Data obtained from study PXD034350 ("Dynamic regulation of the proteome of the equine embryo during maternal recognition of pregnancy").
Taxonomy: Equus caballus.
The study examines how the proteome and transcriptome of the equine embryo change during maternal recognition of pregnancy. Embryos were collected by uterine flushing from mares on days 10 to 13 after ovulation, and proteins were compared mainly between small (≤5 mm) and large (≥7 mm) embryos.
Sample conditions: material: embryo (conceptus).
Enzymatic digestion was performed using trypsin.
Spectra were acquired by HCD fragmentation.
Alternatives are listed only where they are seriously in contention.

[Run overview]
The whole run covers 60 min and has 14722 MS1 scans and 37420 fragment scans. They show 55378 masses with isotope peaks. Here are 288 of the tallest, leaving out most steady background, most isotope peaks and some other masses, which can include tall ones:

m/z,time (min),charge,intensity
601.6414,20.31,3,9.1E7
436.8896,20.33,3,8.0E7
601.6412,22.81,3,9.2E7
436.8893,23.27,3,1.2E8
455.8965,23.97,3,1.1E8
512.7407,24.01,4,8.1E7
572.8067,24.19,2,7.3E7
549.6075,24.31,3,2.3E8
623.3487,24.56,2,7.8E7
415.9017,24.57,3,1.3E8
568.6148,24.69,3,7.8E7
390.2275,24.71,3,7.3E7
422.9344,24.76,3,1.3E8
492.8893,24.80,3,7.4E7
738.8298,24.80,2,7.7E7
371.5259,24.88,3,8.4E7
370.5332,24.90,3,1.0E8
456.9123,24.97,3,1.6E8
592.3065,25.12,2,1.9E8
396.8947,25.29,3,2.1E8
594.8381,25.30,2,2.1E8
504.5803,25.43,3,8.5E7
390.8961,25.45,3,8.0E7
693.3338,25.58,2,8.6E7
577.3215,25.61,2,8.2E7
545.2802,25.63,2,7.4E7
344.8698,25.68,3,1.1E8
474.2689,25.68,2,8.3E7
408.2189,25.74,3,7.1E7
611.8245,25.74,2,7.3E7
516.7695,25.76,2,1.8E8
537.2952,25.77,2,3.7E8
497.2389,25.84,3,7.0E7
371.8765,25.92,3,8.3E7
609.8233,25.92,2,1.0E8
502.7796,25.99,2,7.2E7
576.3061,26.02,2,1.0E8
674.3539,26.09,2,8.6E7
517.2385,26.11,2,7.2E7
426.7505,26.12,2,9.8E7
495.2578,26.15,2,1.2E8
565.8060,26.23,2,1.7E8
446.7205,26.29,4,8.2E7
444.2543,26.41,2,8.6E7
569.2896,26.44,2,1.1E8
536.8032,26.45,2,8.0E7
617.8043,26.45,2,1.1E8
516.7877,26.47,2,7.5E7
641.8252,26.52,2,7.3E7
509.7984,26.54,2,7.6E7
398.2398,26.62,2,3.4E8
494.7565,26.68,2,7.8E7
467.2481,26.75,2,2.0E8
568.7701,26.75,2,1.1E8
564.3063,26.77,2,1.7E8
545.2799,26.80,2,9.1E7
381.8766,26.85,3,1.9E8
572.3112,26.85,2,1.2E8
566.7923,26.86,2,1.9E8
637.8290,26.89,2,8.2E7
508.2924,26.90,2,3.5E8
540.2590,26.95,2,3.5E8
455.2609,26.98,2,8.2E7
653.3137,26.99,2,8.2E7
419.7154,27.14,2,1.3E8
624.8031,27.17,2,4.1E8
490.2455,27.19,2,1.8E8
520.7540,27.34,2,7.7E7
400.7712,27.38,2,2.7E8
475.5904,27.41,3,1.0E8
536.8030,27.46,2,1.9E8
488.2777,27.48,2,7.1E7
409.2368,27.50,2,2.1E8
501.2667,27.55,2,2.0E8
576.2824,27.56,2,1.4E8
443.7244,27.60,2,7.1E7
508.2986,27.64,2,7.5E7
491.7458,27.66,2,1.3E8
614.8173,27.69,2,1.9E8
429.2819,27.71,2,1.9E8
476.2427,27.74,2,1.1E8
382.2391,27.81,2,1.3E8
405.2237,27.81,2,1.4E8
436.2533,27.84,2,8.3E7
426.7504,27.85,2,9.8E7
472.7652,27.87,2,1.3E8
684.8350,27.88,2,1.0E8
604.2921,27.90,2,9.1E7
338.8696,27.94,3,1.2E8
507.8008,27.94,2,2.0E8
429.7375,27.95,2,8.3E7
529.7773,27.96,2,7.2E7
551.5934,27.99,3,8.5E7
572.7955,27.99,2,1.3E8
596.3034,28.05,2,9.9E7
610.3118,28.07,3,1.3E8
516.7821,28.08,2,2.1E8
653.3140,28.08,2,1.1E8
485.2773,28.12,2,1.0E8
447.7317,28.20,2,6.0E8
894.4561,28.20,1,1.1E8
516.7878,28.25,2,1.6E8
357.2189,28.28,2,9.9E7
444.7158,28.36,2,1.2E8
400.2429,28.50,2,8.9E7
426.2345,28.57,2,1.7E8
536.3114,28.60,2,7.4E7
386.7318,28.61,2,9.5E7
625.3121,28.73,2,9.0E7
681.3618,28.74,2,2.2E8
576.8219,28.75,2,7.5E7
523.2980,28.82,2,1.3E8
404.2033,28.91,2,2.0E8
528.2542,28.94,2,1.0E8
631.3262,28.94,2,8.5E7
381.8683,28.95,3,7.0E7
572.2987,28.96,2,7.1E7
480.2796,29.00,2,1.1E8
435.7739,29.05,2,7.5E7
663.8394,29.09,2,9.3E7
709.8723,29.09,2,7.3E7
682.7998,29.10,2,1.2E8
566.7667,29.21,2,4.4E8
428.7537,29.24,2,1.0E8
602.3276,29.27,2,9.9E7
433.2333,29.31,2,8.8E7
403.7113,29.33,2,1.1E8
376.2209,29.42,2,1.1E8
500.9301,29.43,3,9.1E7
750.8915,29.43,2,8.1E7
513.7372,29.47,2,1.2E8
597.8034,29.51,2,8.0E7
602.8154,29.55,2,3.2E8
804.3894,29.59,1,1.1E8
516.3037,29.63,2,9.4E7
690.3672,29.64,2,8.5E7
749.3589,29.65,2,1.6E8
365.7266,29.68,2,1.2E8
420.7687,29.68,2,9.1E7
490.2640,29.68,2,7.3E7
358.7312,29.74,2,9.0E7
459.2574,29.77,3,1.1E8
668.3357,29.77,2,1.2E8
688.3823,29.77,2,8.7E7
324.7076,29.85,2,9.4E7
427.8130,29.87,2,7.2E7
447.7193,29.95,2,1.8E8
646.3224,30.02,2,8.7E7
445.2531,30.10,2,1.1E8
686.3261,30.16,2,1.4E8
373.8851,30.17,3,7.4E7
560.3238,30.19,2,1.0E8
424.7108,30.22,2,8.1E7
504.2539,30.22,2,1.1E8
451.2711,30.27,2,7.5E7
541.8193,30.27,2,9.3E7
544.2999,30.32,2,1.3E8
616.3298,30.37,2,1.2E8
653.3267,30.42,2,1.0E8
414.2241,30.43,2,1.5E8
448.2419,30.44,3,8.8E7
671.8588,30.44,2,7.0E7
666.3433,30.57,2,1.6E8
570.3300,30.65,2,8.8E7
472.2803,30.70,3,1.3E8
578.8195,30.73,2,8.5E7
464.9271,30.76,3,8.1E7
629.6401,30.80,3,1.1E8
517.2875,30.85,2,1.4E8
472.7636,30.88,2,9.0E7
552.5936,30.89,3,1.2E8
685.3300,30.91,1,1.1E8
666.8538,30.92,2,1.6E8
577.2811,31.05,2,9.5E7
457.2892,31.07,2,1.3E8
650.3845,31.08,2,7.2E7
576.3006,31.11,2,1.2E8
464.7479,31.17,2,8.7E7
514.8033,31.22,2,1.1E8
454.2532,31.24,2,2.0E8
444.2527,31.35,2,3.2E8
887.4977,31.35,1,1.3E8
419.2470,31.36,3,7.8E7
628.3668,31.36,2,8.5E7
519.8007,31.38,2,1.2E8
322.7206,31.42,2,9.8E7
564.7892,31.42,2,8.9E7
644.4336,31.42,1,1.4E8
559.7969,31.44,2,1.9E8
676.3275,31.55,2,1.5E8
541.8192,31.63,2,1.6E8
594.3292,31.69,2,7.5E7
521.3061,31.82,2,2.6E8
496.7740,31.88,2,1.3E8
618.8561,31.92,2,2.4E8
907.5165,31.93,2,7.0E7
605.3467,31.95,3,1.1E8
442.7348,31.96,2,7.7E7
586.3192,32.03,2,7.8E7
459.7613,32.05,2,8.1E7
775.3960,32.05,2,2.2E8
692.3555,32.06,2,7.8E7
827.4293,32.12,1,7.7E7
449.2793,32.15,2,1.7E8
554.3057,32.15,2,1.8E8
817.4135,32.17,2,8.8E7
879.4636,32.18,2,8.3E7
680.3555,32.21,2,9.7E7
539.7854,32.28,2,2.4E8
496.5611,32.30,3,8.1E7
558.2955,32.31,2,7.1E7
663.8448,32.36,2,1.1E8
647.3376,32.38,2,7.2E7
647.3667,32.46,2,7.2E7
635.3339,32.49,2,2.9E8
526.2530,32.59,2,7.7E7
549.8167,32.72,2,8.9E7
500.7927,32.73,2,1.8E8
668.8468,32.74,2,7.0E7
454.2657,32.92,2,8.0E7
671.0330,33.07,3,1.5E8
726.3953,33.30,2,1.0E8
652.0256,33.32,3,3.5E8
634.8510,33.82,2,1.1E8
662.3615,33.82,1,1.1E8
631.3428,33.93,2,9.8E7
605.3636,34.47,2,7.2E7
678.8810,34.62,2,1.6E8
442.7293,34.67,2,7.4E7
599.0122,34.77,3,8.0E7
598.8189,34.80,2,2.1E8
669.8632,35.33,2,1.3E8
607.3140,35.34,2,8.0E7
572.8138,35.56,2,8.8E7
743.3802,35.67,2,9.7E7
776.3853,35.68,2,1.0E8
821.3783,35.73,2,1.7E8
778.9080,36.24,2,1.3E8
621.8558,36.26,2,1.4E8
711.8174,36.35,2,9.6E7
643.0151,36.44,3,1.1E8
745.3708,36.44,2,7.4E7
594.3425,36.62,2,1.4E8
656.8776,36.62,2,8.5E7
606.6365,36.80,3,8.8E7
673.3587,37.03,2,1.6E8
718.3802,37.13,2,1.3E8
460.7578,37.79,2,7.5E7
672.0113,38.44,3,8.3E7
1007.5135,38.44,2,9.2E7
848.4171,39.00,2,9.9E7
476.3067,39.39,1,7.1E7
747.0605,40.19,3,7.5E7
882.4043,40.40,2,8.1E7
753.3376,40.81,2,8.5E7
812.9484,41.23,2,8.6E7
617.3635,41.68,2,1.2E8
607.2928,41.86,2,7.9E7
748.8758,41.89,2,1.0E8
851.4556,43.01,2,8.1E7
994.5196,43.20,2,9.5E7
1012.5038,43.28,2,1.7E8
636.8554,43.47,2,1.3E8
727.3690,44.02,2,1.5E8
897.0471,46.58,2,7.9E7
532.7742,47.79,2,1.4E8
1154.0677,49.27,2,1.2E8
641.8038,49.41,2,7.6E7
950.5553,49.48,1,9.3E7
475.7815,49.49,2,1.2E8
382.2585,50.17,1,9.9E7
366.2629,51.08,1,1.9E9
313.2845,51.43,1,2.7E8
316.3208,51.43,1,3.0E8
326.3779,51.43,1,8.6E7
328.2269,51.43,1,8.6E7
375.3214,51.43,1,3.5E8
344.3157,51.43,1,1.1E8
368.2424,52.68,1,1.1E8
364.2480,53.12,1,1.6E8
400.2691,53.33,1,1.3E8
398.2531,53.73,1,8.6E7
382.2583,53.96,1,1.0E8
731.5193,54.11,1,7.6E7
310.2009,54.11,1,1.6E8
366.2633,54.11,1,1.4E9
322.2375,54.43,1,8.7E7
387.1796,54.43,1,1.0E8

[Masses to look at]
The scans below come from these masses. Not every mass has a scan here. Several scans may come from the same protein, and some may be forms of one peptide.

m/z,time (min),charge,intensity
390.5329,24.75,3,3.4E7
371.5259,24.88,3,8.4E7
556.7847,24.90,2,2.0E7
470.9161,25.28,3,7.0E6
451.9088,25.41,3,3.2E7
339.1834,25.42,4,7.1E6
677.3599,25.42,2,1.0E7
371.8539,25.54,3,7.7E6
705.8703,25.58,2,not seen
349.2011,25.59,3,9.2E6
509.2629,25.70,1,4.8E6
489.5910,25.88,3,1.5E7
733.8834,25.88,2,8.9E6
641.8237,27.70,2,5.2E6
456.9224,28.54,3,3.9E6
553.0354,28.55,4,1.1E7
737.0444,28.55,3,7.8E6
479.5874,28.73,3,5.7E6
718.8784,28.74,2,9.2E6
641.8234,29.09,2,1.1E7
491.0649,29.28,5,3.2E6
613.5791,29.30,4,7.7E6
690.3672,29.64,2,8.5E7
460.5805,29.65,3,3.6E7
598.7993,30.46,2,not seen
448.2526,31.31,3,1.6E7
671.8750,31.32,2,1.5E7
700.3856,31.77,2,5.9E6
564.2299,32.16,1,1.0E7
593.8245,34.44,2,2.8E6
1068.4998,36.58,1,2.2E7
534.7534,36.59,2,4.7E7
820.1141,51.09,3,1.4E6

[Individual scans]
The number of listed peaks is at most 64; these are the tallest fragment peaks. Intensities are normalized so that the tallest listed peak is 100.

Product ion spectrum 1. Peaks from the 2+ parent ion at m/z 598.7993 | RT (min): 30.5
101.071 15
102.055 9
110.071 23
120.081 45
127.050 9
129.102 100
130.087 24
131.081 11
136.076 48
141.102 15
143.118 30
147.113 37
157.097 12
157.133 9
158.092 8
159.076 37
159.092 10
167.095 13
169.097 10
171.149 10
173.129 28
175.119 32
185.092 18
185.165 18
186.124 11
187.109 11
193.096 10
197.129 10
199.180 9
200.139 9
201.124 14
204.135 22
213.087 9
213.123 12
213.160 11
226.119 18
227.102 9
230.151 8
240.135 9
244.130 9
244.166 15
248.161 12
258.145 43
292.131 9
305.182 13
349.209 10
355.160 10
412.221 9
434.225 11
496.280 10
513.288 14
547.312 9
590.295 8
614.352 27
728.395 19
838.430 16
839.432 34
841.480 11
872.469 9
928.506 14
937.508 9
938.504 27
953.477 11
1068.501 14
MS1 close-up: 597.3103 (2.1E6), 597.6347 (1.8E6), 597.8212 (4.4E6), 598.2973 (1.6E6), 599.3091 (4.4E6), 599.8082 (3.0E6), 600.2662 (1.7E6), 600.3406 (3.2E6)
Possible identities: {"KDAEAWFTTK": "99%"}
Source protein: Keratin, type I cytoskeletal 19 (A0A3Q2L5E0) (or a close relative)
Peak labels:
102.06  immonium E
120.08  immonium F
129.10  y1-H2O
130.09  y1-NH3
147.11  y1
159.09  immonium W
226.12  b2-H2O
227.10  b2-NH3
230.15  y2-H2O
244.13  b2
248.16  y2
349.21  y3
496.28  y4
953.48  y8
1068.50  y9
Apparently also in the isolation window: TGVVYQIEGTK, charge 2, m/z 597.82; its peaks: b2 159.08, b3 258.15, y3 305.18, y4 434.23, y5 547.31, y7 838.43

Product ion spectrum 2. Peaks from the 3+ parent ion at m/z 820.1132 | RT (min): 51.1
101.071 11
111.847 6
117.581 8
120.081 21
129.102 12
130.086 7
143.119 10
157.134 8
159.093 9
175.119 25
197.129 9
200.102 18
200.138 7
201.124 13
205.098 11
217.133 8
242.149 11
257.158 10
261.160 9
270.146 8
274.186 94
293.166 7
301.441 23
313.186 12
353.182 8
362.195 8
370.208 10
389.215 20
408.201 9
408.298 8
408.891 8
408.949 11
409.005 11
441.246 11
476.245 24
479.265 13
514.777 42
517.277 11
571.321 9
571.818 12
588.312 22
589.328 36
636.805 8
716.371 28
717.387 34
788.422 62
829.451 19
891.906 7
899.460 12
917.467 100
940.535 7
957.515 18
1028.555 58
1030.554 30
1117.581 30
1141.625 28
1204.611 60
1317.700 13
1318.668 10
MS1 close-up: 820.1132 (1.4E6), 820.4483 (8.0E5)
Possible identities: {"FGAQLAQIQALISSIEAQLSDVR": "99%"}
Source protein: Keratin, type I cytoskeletal 19 (A0A3Q2L5E0) (or a close relative)
Peak labels:
101.07  immonium Q
120.08  immonium F
175.12  y1
200.10  internal-AQ
201.12  internal-IS
205.10  b2
242.15  internal-QL
257.16  y2-NH3
274.19  y2
313.19  internal-AQL
370.21  internal-QIQ
389.22  y3
441.25  internal-QLAQ
476.25  y4
517.28  b5
571.32  y5-H2O
588.31  b6
589.33  y5
716.37  b7
717.39  y6
788.42  y7
829.45  b8
899.46  y8-H2O
917.47  y8
957.52  b9
1028.56  b10
1030.55  y9
1117.58  y10
1141.63  b11
1204.61  y11
1317.70  y12

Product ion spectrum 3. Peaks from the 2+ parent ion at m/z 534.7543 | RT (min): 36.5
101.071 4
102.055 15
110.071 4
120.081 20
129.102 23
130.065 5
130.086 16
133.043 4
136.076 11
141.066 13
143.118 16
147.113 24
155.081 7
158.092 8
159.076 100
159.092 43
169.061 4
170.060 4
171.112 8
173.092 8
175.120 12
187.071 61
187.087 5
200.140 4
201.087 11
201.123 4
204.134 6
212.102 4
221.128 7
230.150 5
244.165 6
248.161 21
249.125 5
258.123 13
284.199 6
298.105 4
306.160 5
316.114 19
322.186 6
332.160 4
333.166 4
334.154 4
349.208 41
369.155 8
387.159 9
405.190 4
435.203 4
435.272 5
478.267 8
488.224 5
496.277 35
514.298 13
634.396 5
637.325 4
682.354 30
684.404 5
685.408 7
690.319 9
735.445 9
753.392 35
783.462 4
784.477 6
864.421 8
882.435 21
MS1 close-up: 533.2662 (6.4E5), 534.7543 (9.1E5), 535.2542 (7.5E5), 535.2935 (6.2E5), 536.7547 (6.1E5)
Relative to scan 1, the neutral mass is about 128.09 Da lighter. Shared peaks include scan 1's y1, y2, y3 and y4.
Possible identities: {"DAEAWFTTK": "99%"}
Source protein: Keratin, type I cytoskeletal 19 (A0A3Q2L5E0) (or a close relative)
Peak labels:
102.06  immonium E
120.08  immonium F
129.10  y1-H2O
130.09  y1-NH3
147.11  y1
159.08  a2
159.09  immonium W
169.06  b2-H2O
173.09  internal-AE-CO
187.07  b2
201.09  internal-AE
221.13  internal-FT-CO
230.15  y2-H2O
248.16  y2
249.13  internal-FT
258.12  internal-AW
298.11  b3-H2O
306.16  internal-WF-CO
316.11  b3
333.17  y5-NH3++
334.15  internal-WF
349.21  y3
405.19  internal-AWF
435.20  internal-WFT
478.27  y4-H2O
496.28  y4
682.35  y5
753.39  y6
864.42  y7-H2O
882.44  y7

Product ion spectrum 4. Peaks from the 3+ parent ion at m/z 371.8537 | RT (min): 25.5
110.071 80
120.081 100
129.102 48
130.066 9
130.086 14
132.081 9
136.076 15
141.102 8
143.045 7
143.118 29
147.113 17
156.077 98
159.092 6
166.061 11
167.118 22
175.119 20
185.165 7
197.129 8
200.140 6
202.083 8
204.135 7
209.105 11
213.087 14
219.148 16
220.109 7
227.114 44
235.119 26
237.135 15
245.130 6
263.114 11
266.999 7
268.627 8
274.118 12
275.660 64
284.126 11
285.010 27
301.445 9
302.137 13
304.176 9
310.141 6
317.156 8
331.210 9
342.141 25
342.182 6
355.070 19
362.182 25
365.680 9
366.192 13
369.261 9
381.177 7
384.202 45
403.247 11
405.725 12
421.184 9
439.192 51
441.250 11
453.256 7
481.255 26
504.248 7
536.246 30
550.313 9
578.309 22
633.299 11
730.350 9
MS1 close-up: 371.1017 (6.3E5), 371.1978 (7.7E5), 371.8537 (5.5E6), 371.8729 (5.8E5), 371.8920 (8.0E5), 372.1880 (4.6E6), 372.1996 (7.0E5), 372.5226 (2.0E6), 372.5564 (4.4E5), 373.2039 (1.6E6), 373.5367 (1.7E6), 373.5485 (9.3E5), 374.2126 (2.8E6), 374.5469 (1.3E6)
Possible identities: {"FVHPPPPN(deam)AH": "99%"}
Source protein: Keratin, type I cytoskeletal 19 (A0A3Q2L5E0) (or a close relative)
Peak labels:
110.07  immonium H
120.08  immonium F
156.08  y1
209.11  y2-H2O
213.09  internal-PN(deam)
219.15  a2
227.11  y2
235.12  internal-HP
237.14  internal-VH
268.63  y5++
284.13  internal-PN(deam)A
310.14  internal-PPN(deam)
317.16  y6++
342.14  y3
365.68  y7++
366.19  b3-H2O
381.18  internal-PPN(deam)A
384.20  b3
421.18  y4-H2O
439.19  y4
481.26  b4
504.25  internal-PPPPN(deam)
536.25  y5
550.31  a5
578.31  b5
633.30  y6
730.35  y7

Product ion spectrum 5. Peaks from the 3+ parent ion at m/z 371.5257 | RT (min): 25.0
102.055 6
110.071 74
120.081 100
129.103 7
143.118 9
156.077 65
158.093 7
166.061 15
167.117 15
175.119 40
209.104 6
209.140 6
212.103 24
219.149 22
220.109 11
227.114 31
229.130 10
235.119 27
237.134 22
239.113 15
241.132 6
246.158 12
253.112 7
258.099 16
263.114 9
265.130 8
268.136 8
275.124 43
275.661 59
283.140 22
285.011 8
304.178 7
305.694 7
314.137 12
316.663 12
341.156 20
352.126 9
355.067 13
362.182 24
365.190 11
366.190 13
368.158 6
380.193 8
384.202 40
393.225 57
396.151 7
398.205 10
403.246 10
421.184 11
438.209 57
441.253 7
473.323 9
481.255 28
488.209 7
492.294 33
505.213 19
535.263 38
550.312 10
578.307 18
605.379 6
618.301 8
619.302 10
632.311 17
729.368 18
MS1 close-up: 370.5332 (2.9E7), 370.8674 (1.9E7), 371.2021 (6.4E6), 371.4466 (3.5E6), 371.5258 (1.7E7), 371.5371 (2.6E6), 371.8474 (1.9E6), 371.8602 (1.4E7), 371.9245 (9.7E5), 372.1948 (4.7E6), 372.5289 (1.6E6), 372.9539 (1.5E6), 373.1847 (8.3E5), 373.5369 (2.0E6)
Compared with scan 4, this peptide measures about 0.98 Da lighter. Recurring here: scan 4's b3, b4, b5, y1 and y2. Moved by the same mass, divided by the ion's charge: scan 4's y3 to 341.16, y4 to 438.21, y5 to 535.26, y5++ to 268.14, y6 to 632.31.
Possible identities: {"FVHPPPPNAH": "99%"}
Source protein: Keratin, type I cytoskeletal 19 (A0A3Q2L5E0) (or a close relative)
Peak labels:
110.07  immonium H
120.08  immonium F
156.08  y1
209.10  y2-H2O
209.14  internal-VH-CO
212.10  internal-PN
219.15  a2
227.11  y2
229.13  b2-H2O
235.12  internal-HP
237.13  internal-VH
241.13  b4++
268.14  y5++
283.14  internal-PNA
316.66  y6++
341.16  y3
365.19  y7++
366.19  b3-H2O
380.19  internal-PPNA
384.20  b3
421.18  y4-NH3
438.21  y4
481.26  b4
535.26  y5
550.31  a5
578.31  b5
632.31  y6
729.37  y7
Apparently also in the isolation window: HHTEIVFAR, charge 3, m/z 370.53; its peaks: y1 175.12, y2 246.16, b2 275.12, y3 393.23, y4 492.29, b4 505.21, y5 605.38, b5 618.30

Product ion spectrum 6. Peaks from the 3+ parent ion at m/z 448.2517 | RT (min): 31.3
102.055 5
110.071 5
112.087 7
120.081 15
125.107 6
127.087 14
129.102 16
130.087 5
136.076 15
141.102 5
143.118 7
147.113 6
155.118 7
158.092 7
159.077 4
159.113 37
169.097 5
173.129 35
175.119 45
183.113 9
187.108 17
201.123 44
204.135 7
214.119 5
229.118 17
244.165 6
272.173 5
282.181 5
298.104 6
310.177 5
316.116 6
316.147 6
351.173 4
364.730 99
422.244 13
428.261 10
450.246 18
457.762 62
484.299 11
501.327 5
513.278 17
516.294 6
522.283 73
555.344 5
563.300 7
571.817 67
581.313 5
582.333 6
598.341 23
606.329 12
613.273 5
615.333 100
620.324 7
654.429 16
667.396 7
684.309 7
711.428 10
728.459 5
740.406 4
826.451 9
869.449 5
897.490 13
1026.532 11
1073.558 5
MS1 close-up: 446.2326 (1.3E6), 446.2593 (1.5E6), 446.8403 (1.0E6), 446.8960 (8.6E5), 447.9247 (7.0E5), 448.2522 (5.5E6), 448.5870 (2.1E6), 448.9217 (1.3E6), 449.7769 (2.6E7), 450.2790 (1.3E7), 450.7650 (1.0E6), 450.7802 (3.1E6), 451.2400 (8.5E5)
Possible identities: {"LSVEADINGLRR": "99%"}
Source protein: Keratin, type I cytoskeletal 19 (A0A3Q2L5E0) (or a close relative)
Peak labels:
102.06  immonium E
112.09  immonium R-NH3
158.09  y1-NH3
159.11  internal-SV-CO
169.10  internal-SV-H2O
173.13  a2
175.12  y1
183.11  b2-H2O
187.11  internal-SV
201.12  b2
229.12  internal-VE
282.18  b3-H2O
298.10  internal-EAD-H2O
316.12  internal-EAD
364.73  y6++
422.24  y7++
457.76  y8++
484.30  y4-NH3
501.33  y4
513.28  y9-H2O++
522.28  y9++
563.30  y10-NH3++
571.82  y10++
598.34  y5-NH3
606.33  y11-H2O++
615.33  y11++
711.43  y6-NH3
728.46  y6
826.45  y7-NH3
897.49  y8-NH3
1026.53  y9-NH3

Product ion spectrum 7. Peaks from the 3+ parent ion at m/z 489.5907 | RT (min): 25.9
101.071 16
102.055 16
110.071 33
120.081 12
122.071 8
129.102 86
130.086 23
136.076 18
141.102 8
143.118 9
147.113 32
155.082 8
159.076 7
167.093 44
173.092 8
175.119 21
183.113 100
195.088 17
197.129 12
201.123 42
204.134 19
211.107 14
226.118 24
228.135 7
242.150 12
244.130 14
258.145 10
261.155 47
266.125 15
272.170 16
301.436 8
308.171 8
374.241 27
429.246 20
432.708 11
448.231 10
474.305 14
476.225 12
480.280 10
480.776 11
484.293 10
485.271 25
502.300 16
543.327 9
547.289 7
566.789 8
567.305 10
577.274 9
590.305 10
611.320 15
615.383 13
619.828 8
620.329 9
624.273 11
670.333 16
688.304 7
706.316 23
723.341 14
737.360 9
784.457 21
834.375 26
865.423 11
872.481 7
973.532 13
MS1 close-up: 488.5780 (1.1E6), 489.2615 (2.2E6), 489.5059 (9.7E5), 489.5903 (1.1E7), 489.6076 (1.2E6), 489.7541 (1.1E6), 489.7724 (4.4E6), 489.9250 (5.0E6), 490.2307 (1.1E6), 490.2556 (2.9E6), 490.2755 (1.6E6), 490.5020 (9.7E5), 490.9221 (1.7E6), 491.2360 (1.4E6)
Possible identities: {"EVAGHTEQLQINK": "99%"}
Source protein: Keratin, type I cytoskeletal 19 (A0A3Q2L5E0) (or a close relative)
Peak labels:
101.07  immonium Q
102.06  a1
110.07  immonium H
129.10  y1-H2O
130.09  y1-NH3
147.11  y1
201.12  a2
211.11  b2-H2O
228.14  internal-VAG
244.13  y2-NH3
261.16  y2
266.13  internal-AGH
374.24  y3
476.23  b5-H2O
485.27  y4-NH3
502.30  y4
547.29  y9-NH3++
577.27  b6-H2O
611.32  y11-NH3++
615.38  y5
619.83  y11++
620.33  y11++ iso1
706.32  b7-H2O
834.38  b8-H2O
872.48  y7
973.53  y8

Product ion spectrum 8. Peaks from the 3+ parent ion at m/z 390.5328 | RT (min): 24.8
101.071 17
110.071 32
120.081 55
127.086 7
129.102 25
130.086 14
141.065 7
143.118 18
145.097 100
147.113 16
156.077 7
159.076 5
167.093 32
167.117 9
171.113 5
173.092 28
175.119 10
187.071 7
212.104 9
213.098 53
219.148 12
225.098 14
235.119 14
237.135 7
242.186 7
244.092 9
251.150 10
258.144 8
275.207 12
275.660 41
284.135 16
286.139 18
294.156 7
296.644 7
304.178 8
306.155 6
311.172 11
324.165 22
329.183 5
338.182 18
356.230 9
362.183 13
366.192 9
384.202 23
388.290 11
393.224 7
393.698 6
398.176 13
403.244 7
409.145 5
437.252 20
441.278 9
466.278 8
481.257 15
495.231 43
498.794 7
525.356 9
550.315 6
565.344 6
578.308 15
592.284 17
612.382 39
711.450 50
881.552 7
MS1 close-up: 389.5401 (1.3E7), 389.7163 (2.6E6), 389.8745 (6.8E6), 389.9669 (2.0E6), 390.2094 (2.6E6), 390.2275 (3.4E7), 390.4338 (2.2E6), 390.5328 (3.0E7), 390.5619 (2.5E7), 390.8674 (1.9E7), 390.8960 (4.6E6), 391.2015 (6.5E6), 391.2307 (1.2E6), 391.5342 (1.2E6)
Relative to scan 5, the neutral mass is about 57.02 Da heavier. Shared peaks include scan 5's b3, b4 and b5. Moved by the same mass: that scan's y1 to 213.10, y2 to 284.14, y3 to 398.18, y4 to 495.23, y5 to 592.28.
Possible identities: {"FVHPPPPNAH(cam)": "75%", "another sequence or form": "25%"}
Source protein: Keratin, type I cytoskeletal 19 (A0A3Q2L5E0) (or a close relative), if the peptide is right
Peak labels:
110.07  immonium H
120.08  immonium F
213.10  y1
219.15  a2
284.14  y2
296.64  y5++
329.18  b6-H2O++
338.18  b6++
366.19  b3-H2O
384.20  b3
393.70  y7++
398.18  y3
481.26  b4
495.23  y4
550.32  a5
578.31  b5
592.28  y5

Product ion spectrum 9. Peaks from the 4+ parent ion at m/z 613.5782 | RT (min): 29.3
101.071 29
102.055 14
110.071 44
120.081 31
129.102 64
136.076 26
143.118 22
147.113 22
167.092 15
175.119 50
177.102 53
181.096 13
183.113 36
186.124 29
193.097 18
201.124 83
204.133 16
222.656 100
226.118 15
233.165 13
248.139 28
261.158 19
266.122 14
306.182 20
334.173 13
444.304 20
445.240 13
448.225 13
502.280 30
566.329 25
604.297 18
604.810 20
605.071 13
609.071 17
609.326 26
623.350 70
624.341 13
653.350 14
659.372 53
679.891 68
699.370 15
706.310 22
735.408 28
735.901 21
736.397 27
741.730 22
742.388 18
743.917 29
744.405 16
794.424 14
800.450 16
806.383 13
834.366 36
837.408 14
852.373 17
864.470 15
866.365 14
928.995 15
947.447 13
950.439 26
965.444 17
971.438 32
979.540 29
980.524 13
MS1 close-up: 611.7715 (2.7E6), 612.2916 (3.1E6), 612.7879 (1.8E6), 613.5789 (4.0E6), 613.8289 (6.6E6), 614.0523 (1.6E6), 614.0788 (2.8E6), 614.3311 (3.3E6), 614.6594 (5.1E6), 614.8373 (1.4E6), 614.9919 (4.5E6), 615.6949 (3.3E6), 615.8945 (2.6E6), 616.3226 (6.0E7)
Possible identities: {"EVAGHTEQLQINKTEITDLRR": "99%"}
Source protein: Keratin, type I cytoskeletal 19 (A0A3Q2L5E0) (or a close relative)
Peak labels:
101.07  immonium Q
102.06  a1
110.07  immonium H
175.12  y1
201.12  a2
222.66  y3++
266.12  internal-AGH
444.30  y3
502.28  y8++
566.33  y9++
609.07  precursor-H2O++++
609.33  precursor-NH3++++
623.35  y10++
653.35  y16+++
679.89  y11++
706.31  b7-H2O
735.41  y12-NH3++
741.73  y19+++
743.92  y12++
800.45  y13++
834.37  b8-H2O
852.37  b8
929.00  y15++
947.45  b9-H2O
979.54  y16++

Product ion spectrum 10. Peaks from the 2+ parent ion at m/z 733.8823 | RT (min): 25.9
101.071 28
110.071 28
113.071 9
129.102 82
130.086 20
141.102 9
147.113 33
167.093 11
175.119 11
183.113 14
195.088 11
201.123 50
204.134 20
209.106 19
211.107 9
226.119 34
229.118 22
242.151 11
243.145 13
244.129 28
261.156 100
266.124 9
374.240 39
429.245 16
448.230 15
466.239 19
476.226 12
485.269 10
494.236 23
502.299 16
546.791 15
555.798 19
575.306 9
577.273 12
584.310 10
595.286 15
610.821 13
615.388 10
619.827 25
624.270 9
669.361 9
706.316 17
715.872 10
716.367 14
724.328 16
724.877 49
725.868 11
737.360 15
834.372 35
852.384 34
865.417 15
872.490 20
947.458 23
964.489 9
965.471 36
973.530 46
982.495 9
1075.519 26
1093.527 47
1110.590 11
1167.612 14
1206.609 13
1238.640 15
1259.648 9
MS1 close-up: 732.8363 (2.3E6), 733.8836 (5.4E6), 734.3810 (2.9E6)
Same neutral mass as scan 7, in a different charge state and at about the same time. The peaks in common include that scan's y1, y2, y3, y4, y5, y7, y8 and y11++.
Possible identities: {"EVAGHTEQLQINK": "99%"}
Source protein: Keratin, type I cytoskeletal 19 (A0A3Q2L5E0) (or a close relative)
Peak labels:
101.07  immonium Q
110.07  immonium H
129.10  y1-H2O
130.09  y1-NH3
147.11  y1
167.09  internal-GH-CO
195.09  internal-GH
201.12  a2
211.11  b2-H2O
229.12  b2
242.15  internal-QL
243.15  y2-H2O
244.13  y2-NH3
261.16  y2
266.12  internal-AGH
374.24  y3
466.24  a5
476.23  b5-H2O
485.27  y4-NH3
494.24  b5
502.30  y4
546.79  y9-H2O++
555.80  y9++
575.31  y10-H2O++
577.27  b6-H2O
584.31  y10++
595.29  b6
610.82  y11-H2O++
615.39  y5
619.83  y11++
669.36  y12++
706.32  b7-H2O
724.33  b7
724.88  precursor-H2O++
834.37  b8-H2O
852.38  b8
872.49  y7
947.46  b9-H2O
965.47  b9
973.53  y8
1075.52  b10-H2O
1093.53  b10
1110.59  y9
1167.61  y10
1206.61  b11
1238.64  y11

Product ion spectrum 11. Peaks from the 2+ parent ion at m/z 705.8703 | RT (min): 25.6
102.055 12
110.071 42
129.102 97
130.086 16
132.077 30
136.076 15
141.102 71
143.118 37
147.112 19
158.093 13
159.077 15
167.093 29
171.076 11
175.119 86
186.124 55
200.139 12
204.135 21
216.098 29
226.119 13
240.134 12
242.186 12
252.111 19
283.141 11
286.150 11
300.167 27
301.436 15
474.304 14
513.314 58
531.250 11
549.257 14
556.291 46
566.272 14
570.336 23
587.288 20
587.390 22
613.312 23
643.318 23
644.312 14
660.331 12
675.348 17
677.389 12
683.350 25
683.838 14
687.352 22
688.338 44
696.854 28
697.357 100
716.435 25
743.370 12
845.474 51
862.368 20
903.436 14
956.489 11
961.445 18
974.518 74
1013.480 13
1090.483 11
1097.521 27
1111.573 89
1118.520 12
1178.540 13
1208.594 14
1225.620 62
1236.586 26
Possible identities: {"(cam)-KNHEEEISVLR": "75%", "K(cam)NHEEEISVLR": "15%"}
The site of the modification is ambiguous.
Source protein: Keratin, type I cytoskeletal 19 (A0A3Q2L5E0) (or a close relative)
Peak labels for the first candidate:
102.06  immonium E
110.07  immonium H
158.09  y1-NH3
175.12  y1
186.12  b1
252.11  internal-NH
283.14  b2-NH3
300.17  b2
474.30  y4
556.29  y9++
566.27  b4
587.39  y5
613.31  y10++
697.36  precursor-NH3++
716.44  y6
845.47  y7
974.52  y8
1111.57  y9
1208.59  y10-NH3
1225.62  y10

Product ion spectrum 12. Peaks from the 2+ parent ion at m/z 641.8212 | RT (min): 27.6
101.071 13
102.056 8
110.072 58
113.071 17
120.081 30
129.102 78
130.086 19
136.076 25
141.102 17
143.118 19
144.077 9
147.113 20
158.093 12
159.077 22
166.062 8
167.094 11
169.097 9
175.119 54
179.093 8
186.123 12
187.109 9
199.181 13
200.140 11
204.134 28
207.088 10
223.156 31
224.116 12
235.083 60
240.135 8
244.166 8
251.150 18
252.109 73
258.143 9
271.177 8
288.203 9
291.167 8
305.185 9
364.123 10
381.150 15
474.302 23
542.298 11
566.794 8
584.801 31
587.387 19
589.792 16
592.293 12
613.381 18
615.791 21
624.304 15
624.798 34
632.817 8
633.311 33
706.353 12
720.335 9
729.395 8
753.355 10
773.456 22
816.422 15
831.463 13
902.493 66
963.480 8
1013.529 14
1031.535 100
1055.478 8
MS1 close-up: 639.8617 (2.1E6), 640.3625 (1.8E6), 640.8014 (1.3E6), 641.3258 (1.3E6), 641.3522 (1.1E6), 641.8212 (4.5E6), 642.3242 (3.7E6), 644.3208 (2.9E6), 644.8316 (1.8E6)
Possible identities: {"NHEEE(cam)ISVLR": "70%", "another sequence or form": "30%"}
Source protein: Keratin, type I cytoskeletal 19 (A0A3Q2L5E0) (or a close relative), if the peptide is right
Peak labels:
102.06  immonium E
110.07  immonium H
158.09  y1-NH3
169.10  internal-SV-H2O
175.12  y1
187.11  internal-SV
224.12  a2
235.08  b2-NH3
252.11  b2
271.18  y2-NH3
288.20  y2
364.12  b3-NH3
381.15  b3
474.30  y4
584.80  y9++
587.39  y5
632.82  precursor-H2O++
633.31  precursor-NH3++
773.46  y6
902.49  y7
1013.53  y8-H2O
1031.54  y8

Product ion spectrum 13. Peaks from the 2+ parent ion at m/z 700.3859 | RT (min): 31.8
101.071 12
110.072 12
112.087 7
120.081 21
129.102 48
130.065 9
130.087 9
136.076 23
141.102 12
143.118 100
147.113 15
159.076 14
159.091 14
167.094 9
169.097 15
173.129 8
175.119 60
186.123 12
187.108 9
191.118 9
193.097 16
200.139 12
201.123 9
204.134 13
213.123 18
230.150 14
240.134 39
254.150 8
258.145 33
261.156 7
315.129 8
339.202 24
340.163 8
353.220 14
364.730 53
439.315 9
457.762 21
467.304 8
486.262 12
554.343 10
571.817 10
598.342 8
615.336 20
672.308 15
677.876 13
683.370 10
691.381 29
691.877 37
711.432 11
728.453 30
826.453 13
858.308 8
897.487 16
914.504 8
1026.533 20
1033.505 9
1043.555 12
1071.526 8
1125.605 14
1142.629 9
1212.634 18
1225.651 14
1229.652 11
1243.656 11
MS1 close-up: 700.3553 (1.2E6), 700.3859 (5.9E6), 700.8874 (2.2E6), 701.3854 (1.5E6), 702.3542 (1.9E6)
Against scan 6, the neutral mass is about 57.02 Da heavier. Shared peaks include that scan's y1, y6, y6++, y8++, y10++ and y11++. Moved by the same mass: that scan's b2 to 258.15.
Possible identities: {"(cam)-LSVEADINGLRR": "90%"}
Source protein: Keratin, type I cytoskeletal 19 (A0A3Q2L5E0) (or a close relative)
Peak labels:
112.09  immonium R-NH3
143.12  a1
169.10  internal-SV-H2O
175.12  y1
187.11  internal-SV
230.15  a2
240.13  b2-H2O
258.15  b2
339.20  b3-H2O
364.73  y6++
457.76  y8++
571.82  y10++
598.34  y5-NH3
615.34  y11++
691.38  precursor-H2O++
691.88  precursor-NH3++
711.43  y6-NH3
728.45  y6
826.45  y7-NH3
897.49  y8-NH3
1026.53  y9-NH3
1043.56  y9
1125.61  y10-NH3
1142.63  y10
1212.63  y11-NH3
1225.65  b11
1229.65  y11

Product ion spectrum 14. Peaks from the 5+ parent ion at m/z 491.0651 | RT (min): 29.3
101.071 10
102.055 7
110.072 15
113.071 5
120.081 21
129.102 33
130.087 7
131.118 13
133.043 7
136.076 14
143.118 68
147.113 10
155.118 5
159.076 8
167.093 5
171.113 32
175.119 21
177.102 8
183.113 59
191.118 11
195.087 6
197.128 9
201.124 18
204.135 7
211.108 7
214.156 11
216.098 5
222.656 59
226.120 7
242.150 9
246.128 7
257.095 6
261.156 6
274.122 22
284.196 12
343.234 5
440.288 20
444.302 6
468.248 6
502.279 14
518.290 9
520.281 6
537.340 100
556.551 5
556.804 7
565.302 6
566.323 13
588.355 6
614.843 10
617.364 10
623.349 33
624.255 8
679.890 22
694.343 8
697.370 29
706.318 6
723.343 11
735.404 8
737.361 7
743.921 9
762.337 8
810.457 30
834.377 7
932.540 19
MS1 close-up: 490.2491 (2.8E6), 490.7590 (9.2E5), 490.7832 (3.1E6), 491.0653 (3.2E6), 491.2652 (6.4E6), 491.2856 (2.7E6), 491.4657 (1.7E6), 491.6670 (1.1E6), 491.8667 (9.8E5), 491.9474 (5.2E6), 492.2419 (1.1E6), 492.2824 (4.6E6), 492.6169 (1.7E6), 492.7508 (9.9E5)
Same neutral mass as scan 9, in a different charge state and at about the same time. Shared peaks include that scan's y1, y3, y3++, y8++, y9++, y10++, y11++ and y12++.
Possible identities: {"EVAGHTEQLQINKTEITDLRR": "90%"}
Source protein: Keratin, type I cytoskeletal 19 (A0A3Q2L5E0) (or a close relative)
Peak labels:
101.07  immonium Q
102.06  a1
110.07  immonium H
175.12  y1
201.12  a2
211.11  b2-H2O
222.66  y3++
444.30  y3
502.28  y8++
566.32  y9++
623.35  y10++
679.89  y11++
706.32  b7-H2O
735.40  y12-NH3++
743.92  y12++
834.38  b8-H2O

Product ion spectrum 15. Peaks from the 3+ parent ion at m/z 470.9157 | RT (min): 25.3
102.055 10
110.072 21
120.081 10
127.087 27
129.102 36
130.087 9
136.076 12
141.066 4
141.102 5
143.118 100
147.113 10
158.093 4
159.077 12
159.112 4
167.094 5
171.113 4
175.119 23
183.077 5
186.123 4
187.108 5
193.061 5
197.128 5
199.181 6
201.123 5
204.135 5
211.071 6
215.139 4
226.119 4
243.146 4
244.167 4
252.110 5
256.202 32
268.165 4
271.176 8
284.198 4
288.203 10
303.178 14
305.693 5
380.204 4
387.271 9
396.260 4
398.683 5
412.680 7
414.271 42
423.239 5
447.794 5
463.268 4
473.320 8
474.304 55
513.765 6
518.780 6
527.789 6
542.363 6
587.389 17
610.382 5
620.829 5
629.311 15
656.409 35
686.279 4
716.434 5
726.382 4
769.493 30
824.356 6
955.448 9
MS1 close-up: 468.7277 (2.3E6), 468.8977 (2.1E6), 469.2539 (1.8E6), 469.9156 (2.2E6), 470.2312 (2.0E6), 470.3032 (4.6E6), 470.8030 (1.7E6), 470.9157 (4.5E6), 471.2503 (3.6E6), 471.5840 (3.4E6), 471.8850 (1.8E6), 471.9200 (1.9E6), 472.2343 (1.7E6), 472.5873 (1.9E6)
Possible identities: {"KNHE(cam)EEISVLR": "35%", "KNHEE(cam)EISVLR": "30%", "KNH(cam)EEEISVLR": "5%", "another sequence or form": "30%"}
The site of the modification is ambiguous.
Source protein: Keratin, type I cytoskeletal 19 (A0A3Q2L5E0) (or a close relative), if the peptide is right
Peak labels for the first candidate:
102.06  immonium E
110.07  immonium H
158.09  y1-NH3
175.12  y1
226.12  b2-NH3
243.15  b2
271.18  y2-NH3
288.20  y2
380.20  b3
387.27  y3
412.68  b6++
423.24  y7++
474.30  y4
587.39  y5
716.43  y6
824.36  b6

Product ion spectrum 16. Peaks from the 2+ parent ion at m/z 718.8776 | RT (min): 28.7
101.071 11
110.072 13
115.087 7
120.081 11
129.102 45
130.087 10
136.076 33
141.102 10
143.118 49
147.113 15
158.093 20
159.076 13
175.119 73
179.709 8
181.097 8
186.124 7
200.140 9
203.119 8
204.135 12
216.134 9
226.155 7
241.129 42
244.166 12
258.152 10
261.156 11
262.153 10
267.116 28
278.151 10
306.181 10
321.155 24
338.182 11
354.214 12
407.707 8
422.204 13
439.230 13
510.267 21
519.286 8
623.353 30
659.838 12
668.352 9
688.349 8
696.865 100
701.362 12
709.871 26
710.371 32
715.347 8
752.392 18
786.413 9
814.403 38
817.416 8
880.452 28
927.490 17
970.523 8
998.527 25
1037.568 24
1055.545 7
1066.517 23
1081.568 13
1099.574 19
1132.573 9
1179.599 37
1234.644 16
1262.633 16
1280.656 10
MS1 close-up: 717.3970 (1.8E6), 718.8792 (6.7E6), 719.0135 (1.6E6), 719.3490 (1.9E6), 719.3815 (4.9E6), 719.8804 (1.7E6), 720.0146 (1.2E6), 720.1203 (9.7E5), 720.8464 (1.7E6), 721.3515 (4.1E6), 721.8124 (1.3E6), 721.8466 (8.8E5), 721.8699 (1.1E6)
Possible identities: {"TRLE(cam)QEIATYR": "90%"}
Source protein: Keratin, type I cytoskeletal 19 (A0A3Q2L5E0) (or a close relative)
Peak labels:
101.07  immonium Q
136.08  immonium Y
158.09  y1-NH3
175.12  y1
241.13  b2-NH3
258.15  b2
321.16  y2-NH3
338.18  y2
354.21  b3-NH3
407.71  b6++
422.20  y3-NH3
439.23  y3
510.27  y4
623.35  y5
659.84  y10-NH3++
668.35  y10++
709.87  precursor-H2O++
710.37  precursor-NH3++
752.39  y6
786.41  a6
814.40  b6
880.45  y7
927.49  b7
998.53  b8
1066.52  y8
1081.57  b9-H2O
1099.57  b9
1179.60  y9
1234.64  a10
1262.63  b10

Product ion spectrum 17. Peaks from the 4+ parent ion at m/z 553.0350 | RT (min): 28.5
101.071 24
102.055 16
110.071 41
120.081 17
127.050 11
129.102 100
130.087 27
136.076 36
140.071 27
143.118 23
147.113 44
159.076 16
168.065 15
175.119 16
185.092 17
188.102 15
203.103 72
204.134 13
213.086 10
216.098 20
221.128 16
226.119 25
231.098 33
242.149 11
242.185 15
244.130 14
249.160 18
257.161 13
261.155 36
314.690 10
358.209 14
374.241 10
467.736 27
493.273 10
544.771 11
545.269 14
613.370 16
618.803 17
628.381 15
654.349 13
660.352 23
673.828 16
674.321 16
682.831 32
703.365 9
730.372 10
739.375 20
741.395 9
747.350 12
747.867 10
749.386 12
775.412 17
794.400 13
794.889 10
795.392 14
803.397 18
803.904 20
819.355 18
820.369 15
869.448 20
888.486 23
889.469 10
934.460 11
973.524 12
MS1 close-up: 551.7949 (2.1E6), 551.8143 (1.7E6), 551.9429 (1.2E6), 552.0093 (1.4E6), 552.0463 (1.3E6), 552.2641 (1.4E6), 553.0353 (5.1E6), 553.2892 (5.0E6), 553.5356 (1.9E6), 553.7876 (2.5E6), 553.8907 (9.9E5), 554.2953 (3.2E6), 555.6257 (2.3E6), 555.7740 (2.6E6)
Against scan 7, the neutral mass is about 742.36 Da heavier. Recurring here: that scan's y1, y2, y3 and y8.
Possible identities: {"TEELNREVAGHTEQLQINK": "90%"}
Source protein: Keratin, type I cytoskeletal 19 (A0A3Q2L5E0) (or a close relative)
Peak labels:
101.07  immonium Q
102.06  immonium E
110.07  immonium H
129.10  y1-H2O
130.09  y1-NH3
147.11  y1
203.10  a2
213.09  b2-H2O
231.10  b2
244.13  y2-NH3
261.16  y2
374.24  y3
618.80  b11++
660.35  y17+++
703.37  y18+++
973.52  y8

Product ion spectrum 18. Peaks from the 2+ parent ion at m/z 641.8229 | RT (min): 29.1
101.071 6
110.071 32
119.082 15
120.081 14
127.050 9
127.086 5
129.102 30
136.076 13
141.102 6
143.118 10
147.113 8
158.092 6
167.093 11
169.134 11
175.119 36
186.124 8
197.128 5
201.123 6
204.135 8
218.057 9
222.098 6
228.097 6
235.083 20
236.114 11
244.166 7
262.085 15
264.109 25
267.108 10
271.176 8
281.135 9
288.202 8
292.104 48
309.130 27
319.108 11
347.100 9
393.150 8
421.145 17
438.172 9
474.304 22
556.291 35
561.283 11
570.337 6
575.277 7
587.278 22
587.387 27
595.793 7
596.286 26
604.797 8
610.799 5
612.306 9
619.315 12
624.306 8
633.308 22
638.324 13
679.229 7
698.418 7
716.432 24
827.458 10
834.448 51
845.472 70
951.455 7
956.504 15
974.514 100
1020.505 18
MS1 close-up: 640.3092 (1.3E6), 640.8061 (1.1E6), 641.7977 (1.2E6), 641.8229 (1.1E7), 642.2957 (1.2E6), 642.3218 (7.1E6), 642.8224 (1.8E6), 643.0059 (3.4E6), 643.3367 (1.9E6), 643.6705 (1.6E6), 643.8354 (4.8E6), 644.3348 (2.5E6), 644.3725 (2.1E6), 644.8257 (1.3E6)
Possible identities: {"(cam)-NHEEEISVLR": "85%", "another sequence or form": "15%"}
Source protein: Keratin, type I cytoskeletal 19 (A0A3Q2L5E0) (or a close relative)
Peak labels:
110.07  immonium H
158.09  y1-NH3
175.12  y1
201.12  internal-IS
267.11  internal-HE
271.18  y2-NH3
281.14  a2
288.20  y2
292.10  b2-NH3
309.13  b2
421.15  b3-NH3
438.17  b3
474.30  y4
556.29  y9++
587.39  y5
633.31  precursor-NH3++
679.23  b5-NH3
698.42  y6-H2O
716.43  y6
827.46  y7-H2O
845.47  y7
956.50  y8-H2O
974.51  y8

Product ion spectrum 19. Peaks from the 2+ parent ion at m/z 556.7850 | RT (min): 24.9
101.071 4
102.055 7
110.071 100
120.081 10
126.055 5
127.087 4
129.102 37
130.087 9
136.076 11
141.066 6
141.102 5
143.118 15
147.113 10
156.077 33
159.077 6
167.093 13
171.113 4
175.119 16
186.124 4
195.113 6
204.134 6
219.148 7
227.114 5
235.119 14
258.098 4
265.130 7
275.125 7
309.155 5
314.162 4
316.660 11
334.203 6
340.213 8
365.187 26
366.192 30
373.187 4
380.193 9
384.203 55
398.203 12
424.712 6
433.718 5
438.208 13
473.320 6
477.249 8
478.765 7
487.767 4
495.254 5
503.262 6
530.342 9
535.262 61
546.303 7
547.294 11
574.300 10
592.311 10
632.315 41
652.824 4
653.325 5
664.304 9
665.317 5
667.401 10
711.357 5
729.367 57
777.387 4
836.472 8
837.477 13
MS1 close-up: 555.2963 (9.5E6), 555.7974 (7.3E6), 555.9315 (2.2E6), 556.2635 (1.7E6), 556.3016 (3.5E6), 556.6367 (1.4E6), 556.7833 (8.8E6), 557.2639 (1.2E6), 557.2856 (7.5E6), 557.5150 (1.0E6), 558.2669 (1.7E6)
Same neutral mass as scan 5, in a different charge state and at about the same time. Recurring here: scan 5's y1, y2, y4, y5, y6, y6++, y7 and y7++.
Possible identities: {"FVHPPPPNAH": "99%"}
Source protein: Keratin, type I cytoskeletal 19 (A0A3Q2L5E0) (or a close relative)
Peak labels:
110.07  immonium H
120.08  immonium F
156.08  y1
195.11  internal-PP
219.15  a2
227.11  y2
235.12  internal-HP
309.16  internal-PPN
316.66  y6++
365.19  y7++
366.19  b3-H2O
380.19  internal-PPNA
384.20  b3
433.72  y8++
438.21  y4
477.25  internal-PPPNA
503.26  internal-PPPPN
535.26  y5
574.30  internal-PPPPNA
632.32  y6
729.37  y7

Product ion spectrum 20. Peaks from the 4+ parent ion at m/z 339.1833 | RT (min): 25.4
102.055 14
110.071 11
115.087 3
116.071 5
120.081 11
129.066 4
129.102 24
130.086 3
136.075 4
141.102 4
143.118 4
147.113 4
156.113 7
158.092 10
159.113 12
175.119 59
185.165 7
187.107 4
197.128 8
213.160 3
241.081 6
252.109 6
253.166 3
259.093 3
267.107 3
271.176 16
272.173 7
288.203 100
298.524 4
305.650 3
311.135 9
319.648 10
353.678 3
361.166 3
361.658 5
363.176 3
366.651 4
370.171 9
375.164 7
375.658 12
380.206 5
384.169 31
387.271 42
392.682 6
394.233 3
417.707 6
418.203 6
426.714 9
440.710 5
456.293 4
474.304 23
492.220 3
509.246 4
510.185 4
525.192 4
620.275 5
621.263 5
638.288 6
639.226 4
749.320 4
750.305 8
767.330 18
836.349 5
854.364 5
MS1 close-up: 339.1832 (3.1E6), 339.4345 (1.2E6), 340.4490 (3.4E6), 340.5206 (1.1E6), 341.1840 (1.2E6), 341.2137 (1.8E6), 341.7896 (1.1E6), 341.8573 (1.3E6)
Against scan 18, this peptide measures about 71.07 Da heavier. Recurring here: scan 18's y1, y2 and y4. Shifted by that mass: scan 18's b2 to 380.21 (b3 here), b3 to 509.25 (b4 here).
Possible identities: {"KNHEEEISVLR": "99%"}
Source protein: Keratin, type I cytoskeletal 19 (A0A3Q2L5E0) (or a close relative)
Peak labels:
102.06  immonium E
110.07  immonium H
158.09  y1-NH3
159.11  internal-SV-CO
175.12  y1
185.17  internal-VL-CO
187.11  internal-SV
213.16  internal-VL
241.08  internal-EE-H2O
252.11  internal-NH
259.09  internal-EE
267.11  internal-HE
271.18  y2-NH3
288.20  y2
311.14  b5-NH3++
319.65  b5++
363.18  b3-NH3
375.16  b6-H2O++
375.66  b6-NH3++
380.21  b3
384.17  b6++
387.27  y3
440.71  b7++
456.29  y4-H2O
474.30  y4
492.22  b4-NH3
509.25  b4
525.19  internal-HEEE
620.28  b5-H2O
621.26  b5-NH3
638.29  b5
749.32  b6-H2O
750.31  b6-NH3
767.33  b6

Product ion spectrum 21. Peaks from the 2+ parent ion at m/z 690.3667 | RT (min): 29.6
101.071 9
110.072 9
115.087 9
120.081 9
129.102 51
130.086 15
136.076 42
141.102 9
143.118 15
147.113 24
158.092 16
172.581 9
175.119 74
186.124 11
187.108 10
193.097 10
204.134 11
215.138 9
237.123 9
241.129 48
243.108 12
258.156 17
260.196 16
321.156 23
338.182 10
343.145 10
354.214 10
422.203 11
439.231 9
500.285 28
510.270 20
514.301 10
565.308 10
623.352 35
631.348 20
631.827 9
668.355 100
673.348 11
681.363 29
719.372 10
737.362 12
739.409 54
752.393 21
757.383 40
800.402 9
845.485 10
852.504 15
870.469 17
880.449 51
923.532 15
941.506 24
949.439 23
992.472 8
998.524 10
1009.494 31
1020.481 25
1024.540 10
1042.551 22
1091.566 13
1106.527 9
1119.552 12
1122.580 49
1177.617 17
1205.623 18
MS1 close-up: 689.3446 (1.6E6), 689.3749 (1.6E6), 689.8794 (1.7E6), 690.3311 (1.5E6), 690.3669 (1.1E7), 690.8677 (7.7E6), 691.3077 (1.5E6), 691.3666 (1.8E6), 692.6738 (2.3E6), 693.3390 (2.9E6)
Against scan 16, this peptide measures about 57.02 Da lighter. The peaks in common include scan 16's b2, y1, y2, y3, y4, y5, y6 and y7. Shifted by that mass: scan 16's b6 to 757.38, b7 to 870.47, b8 to 941.51, b9 to 1042.55, b10 to 1205.62.
Possible identities: {"TRLEQEIATYR": "99%"}
Source protein: Keratin, type I cytoskeletal 19 (A0A3Q2L5E0) (or a close relative)
Peak labels:
101.07  immonium Q
136.08  immonium Y
158.09  y1-NH3
175.12  y1
241.13  b2-NH3
258.16  b2
321.16  y2-NH3
338.18  y2
354.21  b3-NH3
422.20  y3-NH3
439.23  y3
500.29  b4
510.27  y4
623.35  y5
681.36  precursor-H2O++
752.39  y6
757.38  b6
870.47  b7
880.45  y7
941.51  b8
992.47  y8-NH3
1009.49  y8
1024.54  b9-H2O
1042.55  b9
1122.58  y9
1177.62  a10
1205.62  b10

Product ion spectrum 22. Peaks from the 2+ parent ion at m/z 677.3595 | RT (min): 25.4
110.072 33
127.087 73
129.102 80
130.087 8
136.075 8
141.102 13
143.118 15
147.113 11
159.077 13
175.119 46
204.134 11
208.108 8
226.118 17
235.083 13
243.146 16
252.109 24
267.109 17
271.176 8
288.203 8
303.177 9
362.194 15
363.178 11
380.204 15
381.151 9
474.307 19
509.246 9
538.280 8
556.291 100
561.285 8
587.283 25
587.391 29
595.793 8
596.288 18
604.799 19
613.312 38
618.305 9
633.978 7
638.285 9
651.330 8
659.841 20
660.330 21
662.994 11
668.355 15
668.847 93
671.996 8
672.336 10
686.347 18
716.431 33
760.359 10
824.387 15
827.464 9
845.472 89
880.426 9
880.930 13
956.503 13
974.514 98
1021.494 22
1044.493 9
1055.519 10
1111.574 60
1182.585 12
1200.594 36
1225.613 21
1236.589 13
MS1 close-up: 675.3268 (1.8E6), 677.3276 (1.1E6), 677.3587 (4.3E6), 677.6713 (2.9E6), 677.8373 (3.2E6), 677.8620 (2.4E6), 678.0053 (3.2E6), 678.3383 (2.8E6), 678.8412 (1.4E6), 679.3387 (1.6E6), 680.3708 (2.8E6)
Same neutral mass as scan 20, at another charge and at about the same time. Shared peaks include scan 20's b3, b4, b5, y1, y2 and y4.
Possible identities: {"KNHEEEISVLR": "99%"}
Source protein: Keratin, type I cytoskeletal 19 (A0A3Q2L5E0) (or a close relative)
Peak labels:
110.07  immonium H
175.12  y1
226.12  b2-NH3
243.15  b2
252.11  internal-NH
267.11  internal-HE
271.18  y2-NH3
288.20  y2
362.19  b3-H2O
363.18  b3-NH3
380.20  b3
381.15  internal-NHE
474.31  y4
509.25  b4
556.29  y9++
587.39  y5
604.80  y10-NH3++
613.31  y10++
638.29  b5
668.36  precursor-H2O++
668.85  precursor-NH3++
716.43  y6
827.46  y7-H2O
845.47  y7
956.50  y8-H2O
974.51  y8
1111.57  y9
1225.61  y10

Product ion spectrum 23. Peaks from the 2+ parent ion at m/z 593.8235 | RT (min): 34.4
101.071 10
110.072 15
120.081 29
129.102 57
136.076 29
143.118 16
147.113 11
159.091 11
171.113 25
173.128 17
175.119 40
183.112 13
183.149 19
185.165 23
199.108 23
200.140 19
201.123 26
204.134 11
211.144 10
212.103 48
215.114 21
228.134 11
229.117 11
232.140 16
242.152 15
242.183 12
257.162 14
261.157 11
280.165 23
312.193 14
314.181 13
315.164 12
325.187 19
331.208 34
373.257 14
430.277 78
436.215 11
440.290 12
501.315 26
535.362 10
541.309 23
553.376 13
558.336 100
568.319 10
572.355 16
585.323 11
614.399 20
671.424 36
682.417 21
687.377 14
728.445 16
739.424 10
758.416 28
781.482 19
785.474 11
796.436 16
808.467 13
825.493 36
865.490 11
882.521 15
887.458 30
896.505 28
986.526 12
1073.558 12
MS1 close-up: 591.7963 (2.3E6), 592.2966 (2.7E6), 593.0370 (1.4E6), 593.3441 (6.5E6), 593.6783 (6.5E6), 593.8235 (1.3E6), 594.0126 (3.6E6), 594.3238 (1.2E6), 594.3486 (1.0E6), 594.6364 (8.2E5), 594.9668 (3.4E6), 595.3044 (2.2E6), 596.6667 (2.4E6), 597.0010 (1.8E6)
Relative to scan 6, this peptide measures about 156.10 Da lighter. The peaks in common include that scan's b2 and y1. Moved by the same mass: scan 6's y6 to 572.36 (y5 here).
Possible identities: {"LSVEADINGLR": "99%"}
Source protein: Keratin, type I cytoskeletal 19 (A0A3Q2L5E0) (or a close relative)
Peak labels:
173.13  a2
175.12  y1
183.11  b2-H2O
201.12  b2
572.36  y5
687.38  y6
758.42  y7
887.46  y8
986.53  y9
1073.56  y10

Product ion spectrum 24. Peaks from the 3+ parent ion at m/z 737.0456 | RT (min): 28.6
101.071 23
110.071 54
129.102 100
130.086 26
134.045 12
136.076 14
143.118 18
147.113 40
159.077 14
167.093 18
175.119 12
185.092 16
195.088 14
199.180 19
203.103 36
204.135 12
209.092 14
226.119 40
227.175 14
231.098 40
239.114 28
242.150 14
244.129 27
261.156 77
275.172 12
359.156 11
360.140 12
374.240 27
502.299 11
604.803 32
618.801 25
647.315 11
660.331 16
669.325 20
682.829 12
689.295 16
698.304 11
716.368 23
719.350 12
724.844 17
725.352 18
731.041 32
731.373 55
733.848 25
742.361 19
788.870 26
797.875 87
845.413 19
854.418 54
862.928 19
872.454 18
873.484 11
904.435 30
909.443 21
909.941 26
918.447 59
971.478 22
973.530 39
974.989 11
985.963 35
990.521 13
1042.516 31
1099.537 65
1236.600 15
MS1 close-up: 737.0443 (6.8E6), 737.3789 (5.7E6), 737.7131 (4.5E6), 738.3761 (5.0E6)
Same neutral mass as scan 17, in a different charge state and at about the same time. The peaks in common include that scan's b2, b11++, y1, y2, y3 and y8.
Possible identities: {"TEELNREVAGHTEQLQINK": "99%"}
Source protein: Keratin, type I cytoskeletal 19 (A0A3Q2L5E0) (or a close relative)
Peak labels:
101.07  immonium Q
110.07  immonium H
129.10  y1-H2O
130.09  y1-NH3
147.11  y1
167.09  internal-GH-CO
195.09  internal-GH
203.10  a2
231.10  b2
239.11  internal-HT
242.15  internal-QL
244.13  y2-NH3
261.16  y2
359.16  internal-TEQ
360.14  b3
374.24  y3
502.30  y4
618.80  b11++
669.33  b12++
724.84  b13-H2O++
725.35  b6-H2O
731.04  precursor-H2O+++
731.37  precursor-NH3+++
733.85  b13++
788.87  b14-H2O++
797.88  b14++
845.41  b15-H2O++
854.42  b15++
909.44  b16-H2O++
909.94  b16-NH3++
918.45  b16++
971.48  b8
973.53  y8
974.99  b17++
1042.52  b9
1099.54  b10
1236.60  b11

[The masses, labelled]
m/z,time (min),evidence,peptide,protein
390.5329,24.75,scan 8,FVHPPPPNAH(cam) (uncertain),"Keratin, type I cytoskeletal 19 (A0A3Q2L5E0) (or a close relative), if the peptide is right"
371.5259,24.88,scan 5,FVHPPPPNAH,"Keratin, type I cytoskeletal 19 (A0A3Q2L5E0) (or a close relative)"
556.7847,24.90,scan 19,FVHPPPPNAH,"Keratin, type I cytoskeletal 19 (A0A3Q2L5E0) (or a close relative)"
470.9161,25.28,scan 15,KNHE(cam)EEISVLR (only a guess),"Keratin, type I cytoskeletal 19 (A0A3Q2L5E0) (or a close relative), if the peptide is right"
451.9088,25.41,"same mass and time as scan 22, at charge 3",KNHEEEISVLR,"Keratin, type I cytoskeletal 19 (A0A3Q2L5E0) (or a close relative)"
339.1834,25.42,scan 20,KNHEEEISVLR,"Keratin, type I cytoskeletal 19 (A0A3Q2L5E0) (or a close relative)"
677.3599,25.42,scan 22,KNHEEEISVLR,"Keratin, type I cytoskeletal 19 (A0A3Q2L5E0) (or a close relative)"
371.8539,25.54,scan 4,FVHPPPPN(deam)AH,"Keratin, type I cytoskeletal 19 (A0A3Q2L5E0) (or a close relative)"
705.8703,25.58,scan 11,(cam)-KNHEEEISVLR (site uncertain),"Keratin, type I cytoskeletal 19 (A0A3Q2L5E0) (or a close relative)"
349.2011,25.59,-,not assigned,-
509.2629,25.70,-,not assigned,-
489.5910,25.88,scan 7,EVAGHTEQLQINK,"Keratin, type I cytoskeletal 19 (A0A3Q2L5E0) (or a close relative)"
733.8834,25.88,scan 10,EVAGHTEQLQINK,"Keratin, type I cytoskeletal 19 (A0A3Q2L5E0) (or a close relative)"
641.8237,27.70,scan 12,NHEEE(cam)ISVLR (uncertain),"Keratin, type I cytoskeletal 19 (A0A3Q2L5E0) (or a close relative), if the peptide is right"
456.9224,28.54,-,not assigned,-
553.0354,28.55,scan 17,TEELNREVAGHTEQLQINK,"Keratin, type I cytoskeletal 19 (A0A3Q2L5E0) (or a close relative)"
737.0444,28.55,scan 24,TEELNREVAGHTEQLQINK,"Keratin, type I cytoskeletal 19 (A0A3Q2L5E0) (or a close relative)"
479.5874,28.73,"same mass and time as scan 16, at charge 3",TRLE(cam)QEIATYR,"Keratin, type I cytoskeletal 19 (A0A3Q2L5E0) (or a close relative)"
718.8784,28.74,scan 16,TRLE(cam)QEIATYR,"Keratin, type I cytoskeletal 19 (A0A3Q2L5E0) (or a close relative)"
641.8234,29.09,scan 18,(cam)-NHEEEISVLR,"Keratin, type I cytoskeletal 19 (A0A3Q2L5E0) (or a close relative)"
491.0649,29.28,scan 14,EVAGHTEQLQINKTEITDLRR,"Keratin, type I cytoskeletal 19 (A0A3Q2L5E0) (or a close relative)"
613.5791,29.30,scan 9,EVAGHTEQLQINKTEITDLRR,"Keratin, type I cytoskeletal 19 (A0A3Q2L5E0) (or a close relative)"
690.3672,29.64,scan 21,TRLEQEIATYR,"Keratin, type I cytoskeletal 19 (A0A3Q2L5E0) (or a close relative)"
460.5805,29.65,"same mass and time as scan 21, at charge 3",TRLEQEIATYR,"Keratin, type I cytoskeletal 19 (A0A3Q2L5E0) (or a close relative)"
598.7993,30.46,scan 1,KDAEAWFTTK,"Keratin, type I cytoskeletal 19 (A0A3Q2L5E0) (or a close relative)"
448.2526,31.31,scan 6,LSVEADINGLRR,"Keratin, type I cytoskeletal 19 (A0A3Q2L5E0) (or a close relative)"
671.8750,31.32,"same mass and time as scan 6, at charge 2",LSVEADINGLRR,"Keratin, type I cytoskeletal 19 (A0A3Q2L5E0) (or a close relative)"
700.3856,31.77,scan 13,(cam)-LSVEADINGLRR,"Keratin, type I cytoskeletal 19 (A0A3Q2L5E0) (or a close relative)"
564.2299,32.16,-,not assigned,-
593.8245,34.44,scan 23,LSVEADINGLR,"Keratin, type I cytoskeletal 19 (A0A3Q2L5E0) (or a close relative)"
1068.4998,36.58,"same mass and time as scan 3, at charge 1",DAEAWFTTK,"Keratin, type I cytoskeletal 19 (A0A3Q2L5E0) (or a close relative)"
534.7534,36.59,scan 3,DAEAWFTTK,"Keratin, type I cytoskeletal 19 (A0A3Q2L5E0) (or a close relative)"
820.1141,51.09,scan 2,FGAQLAQIQALISSIEAQLSDVR,"Keratin, type I cytoskeletal 19 (A0A3Q2L5E0) (or a close relative)"

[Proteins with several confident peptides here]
- Scans 1, 2, 3, 4, 5, 6, 7, 9, 10, 11, 13, 14, 16, 17, 18, 19, 20, 21, 22, 23 and 24: 12 peptides of Keratin, type I cytoskeletal 19 (A0A3Q2L5E0). These scans cover residues 177-188, 216-226, 265-301, 331-353, 371-381 and 391-400 of its 400 residues. Scans 8, 12 and 15 may belong here too.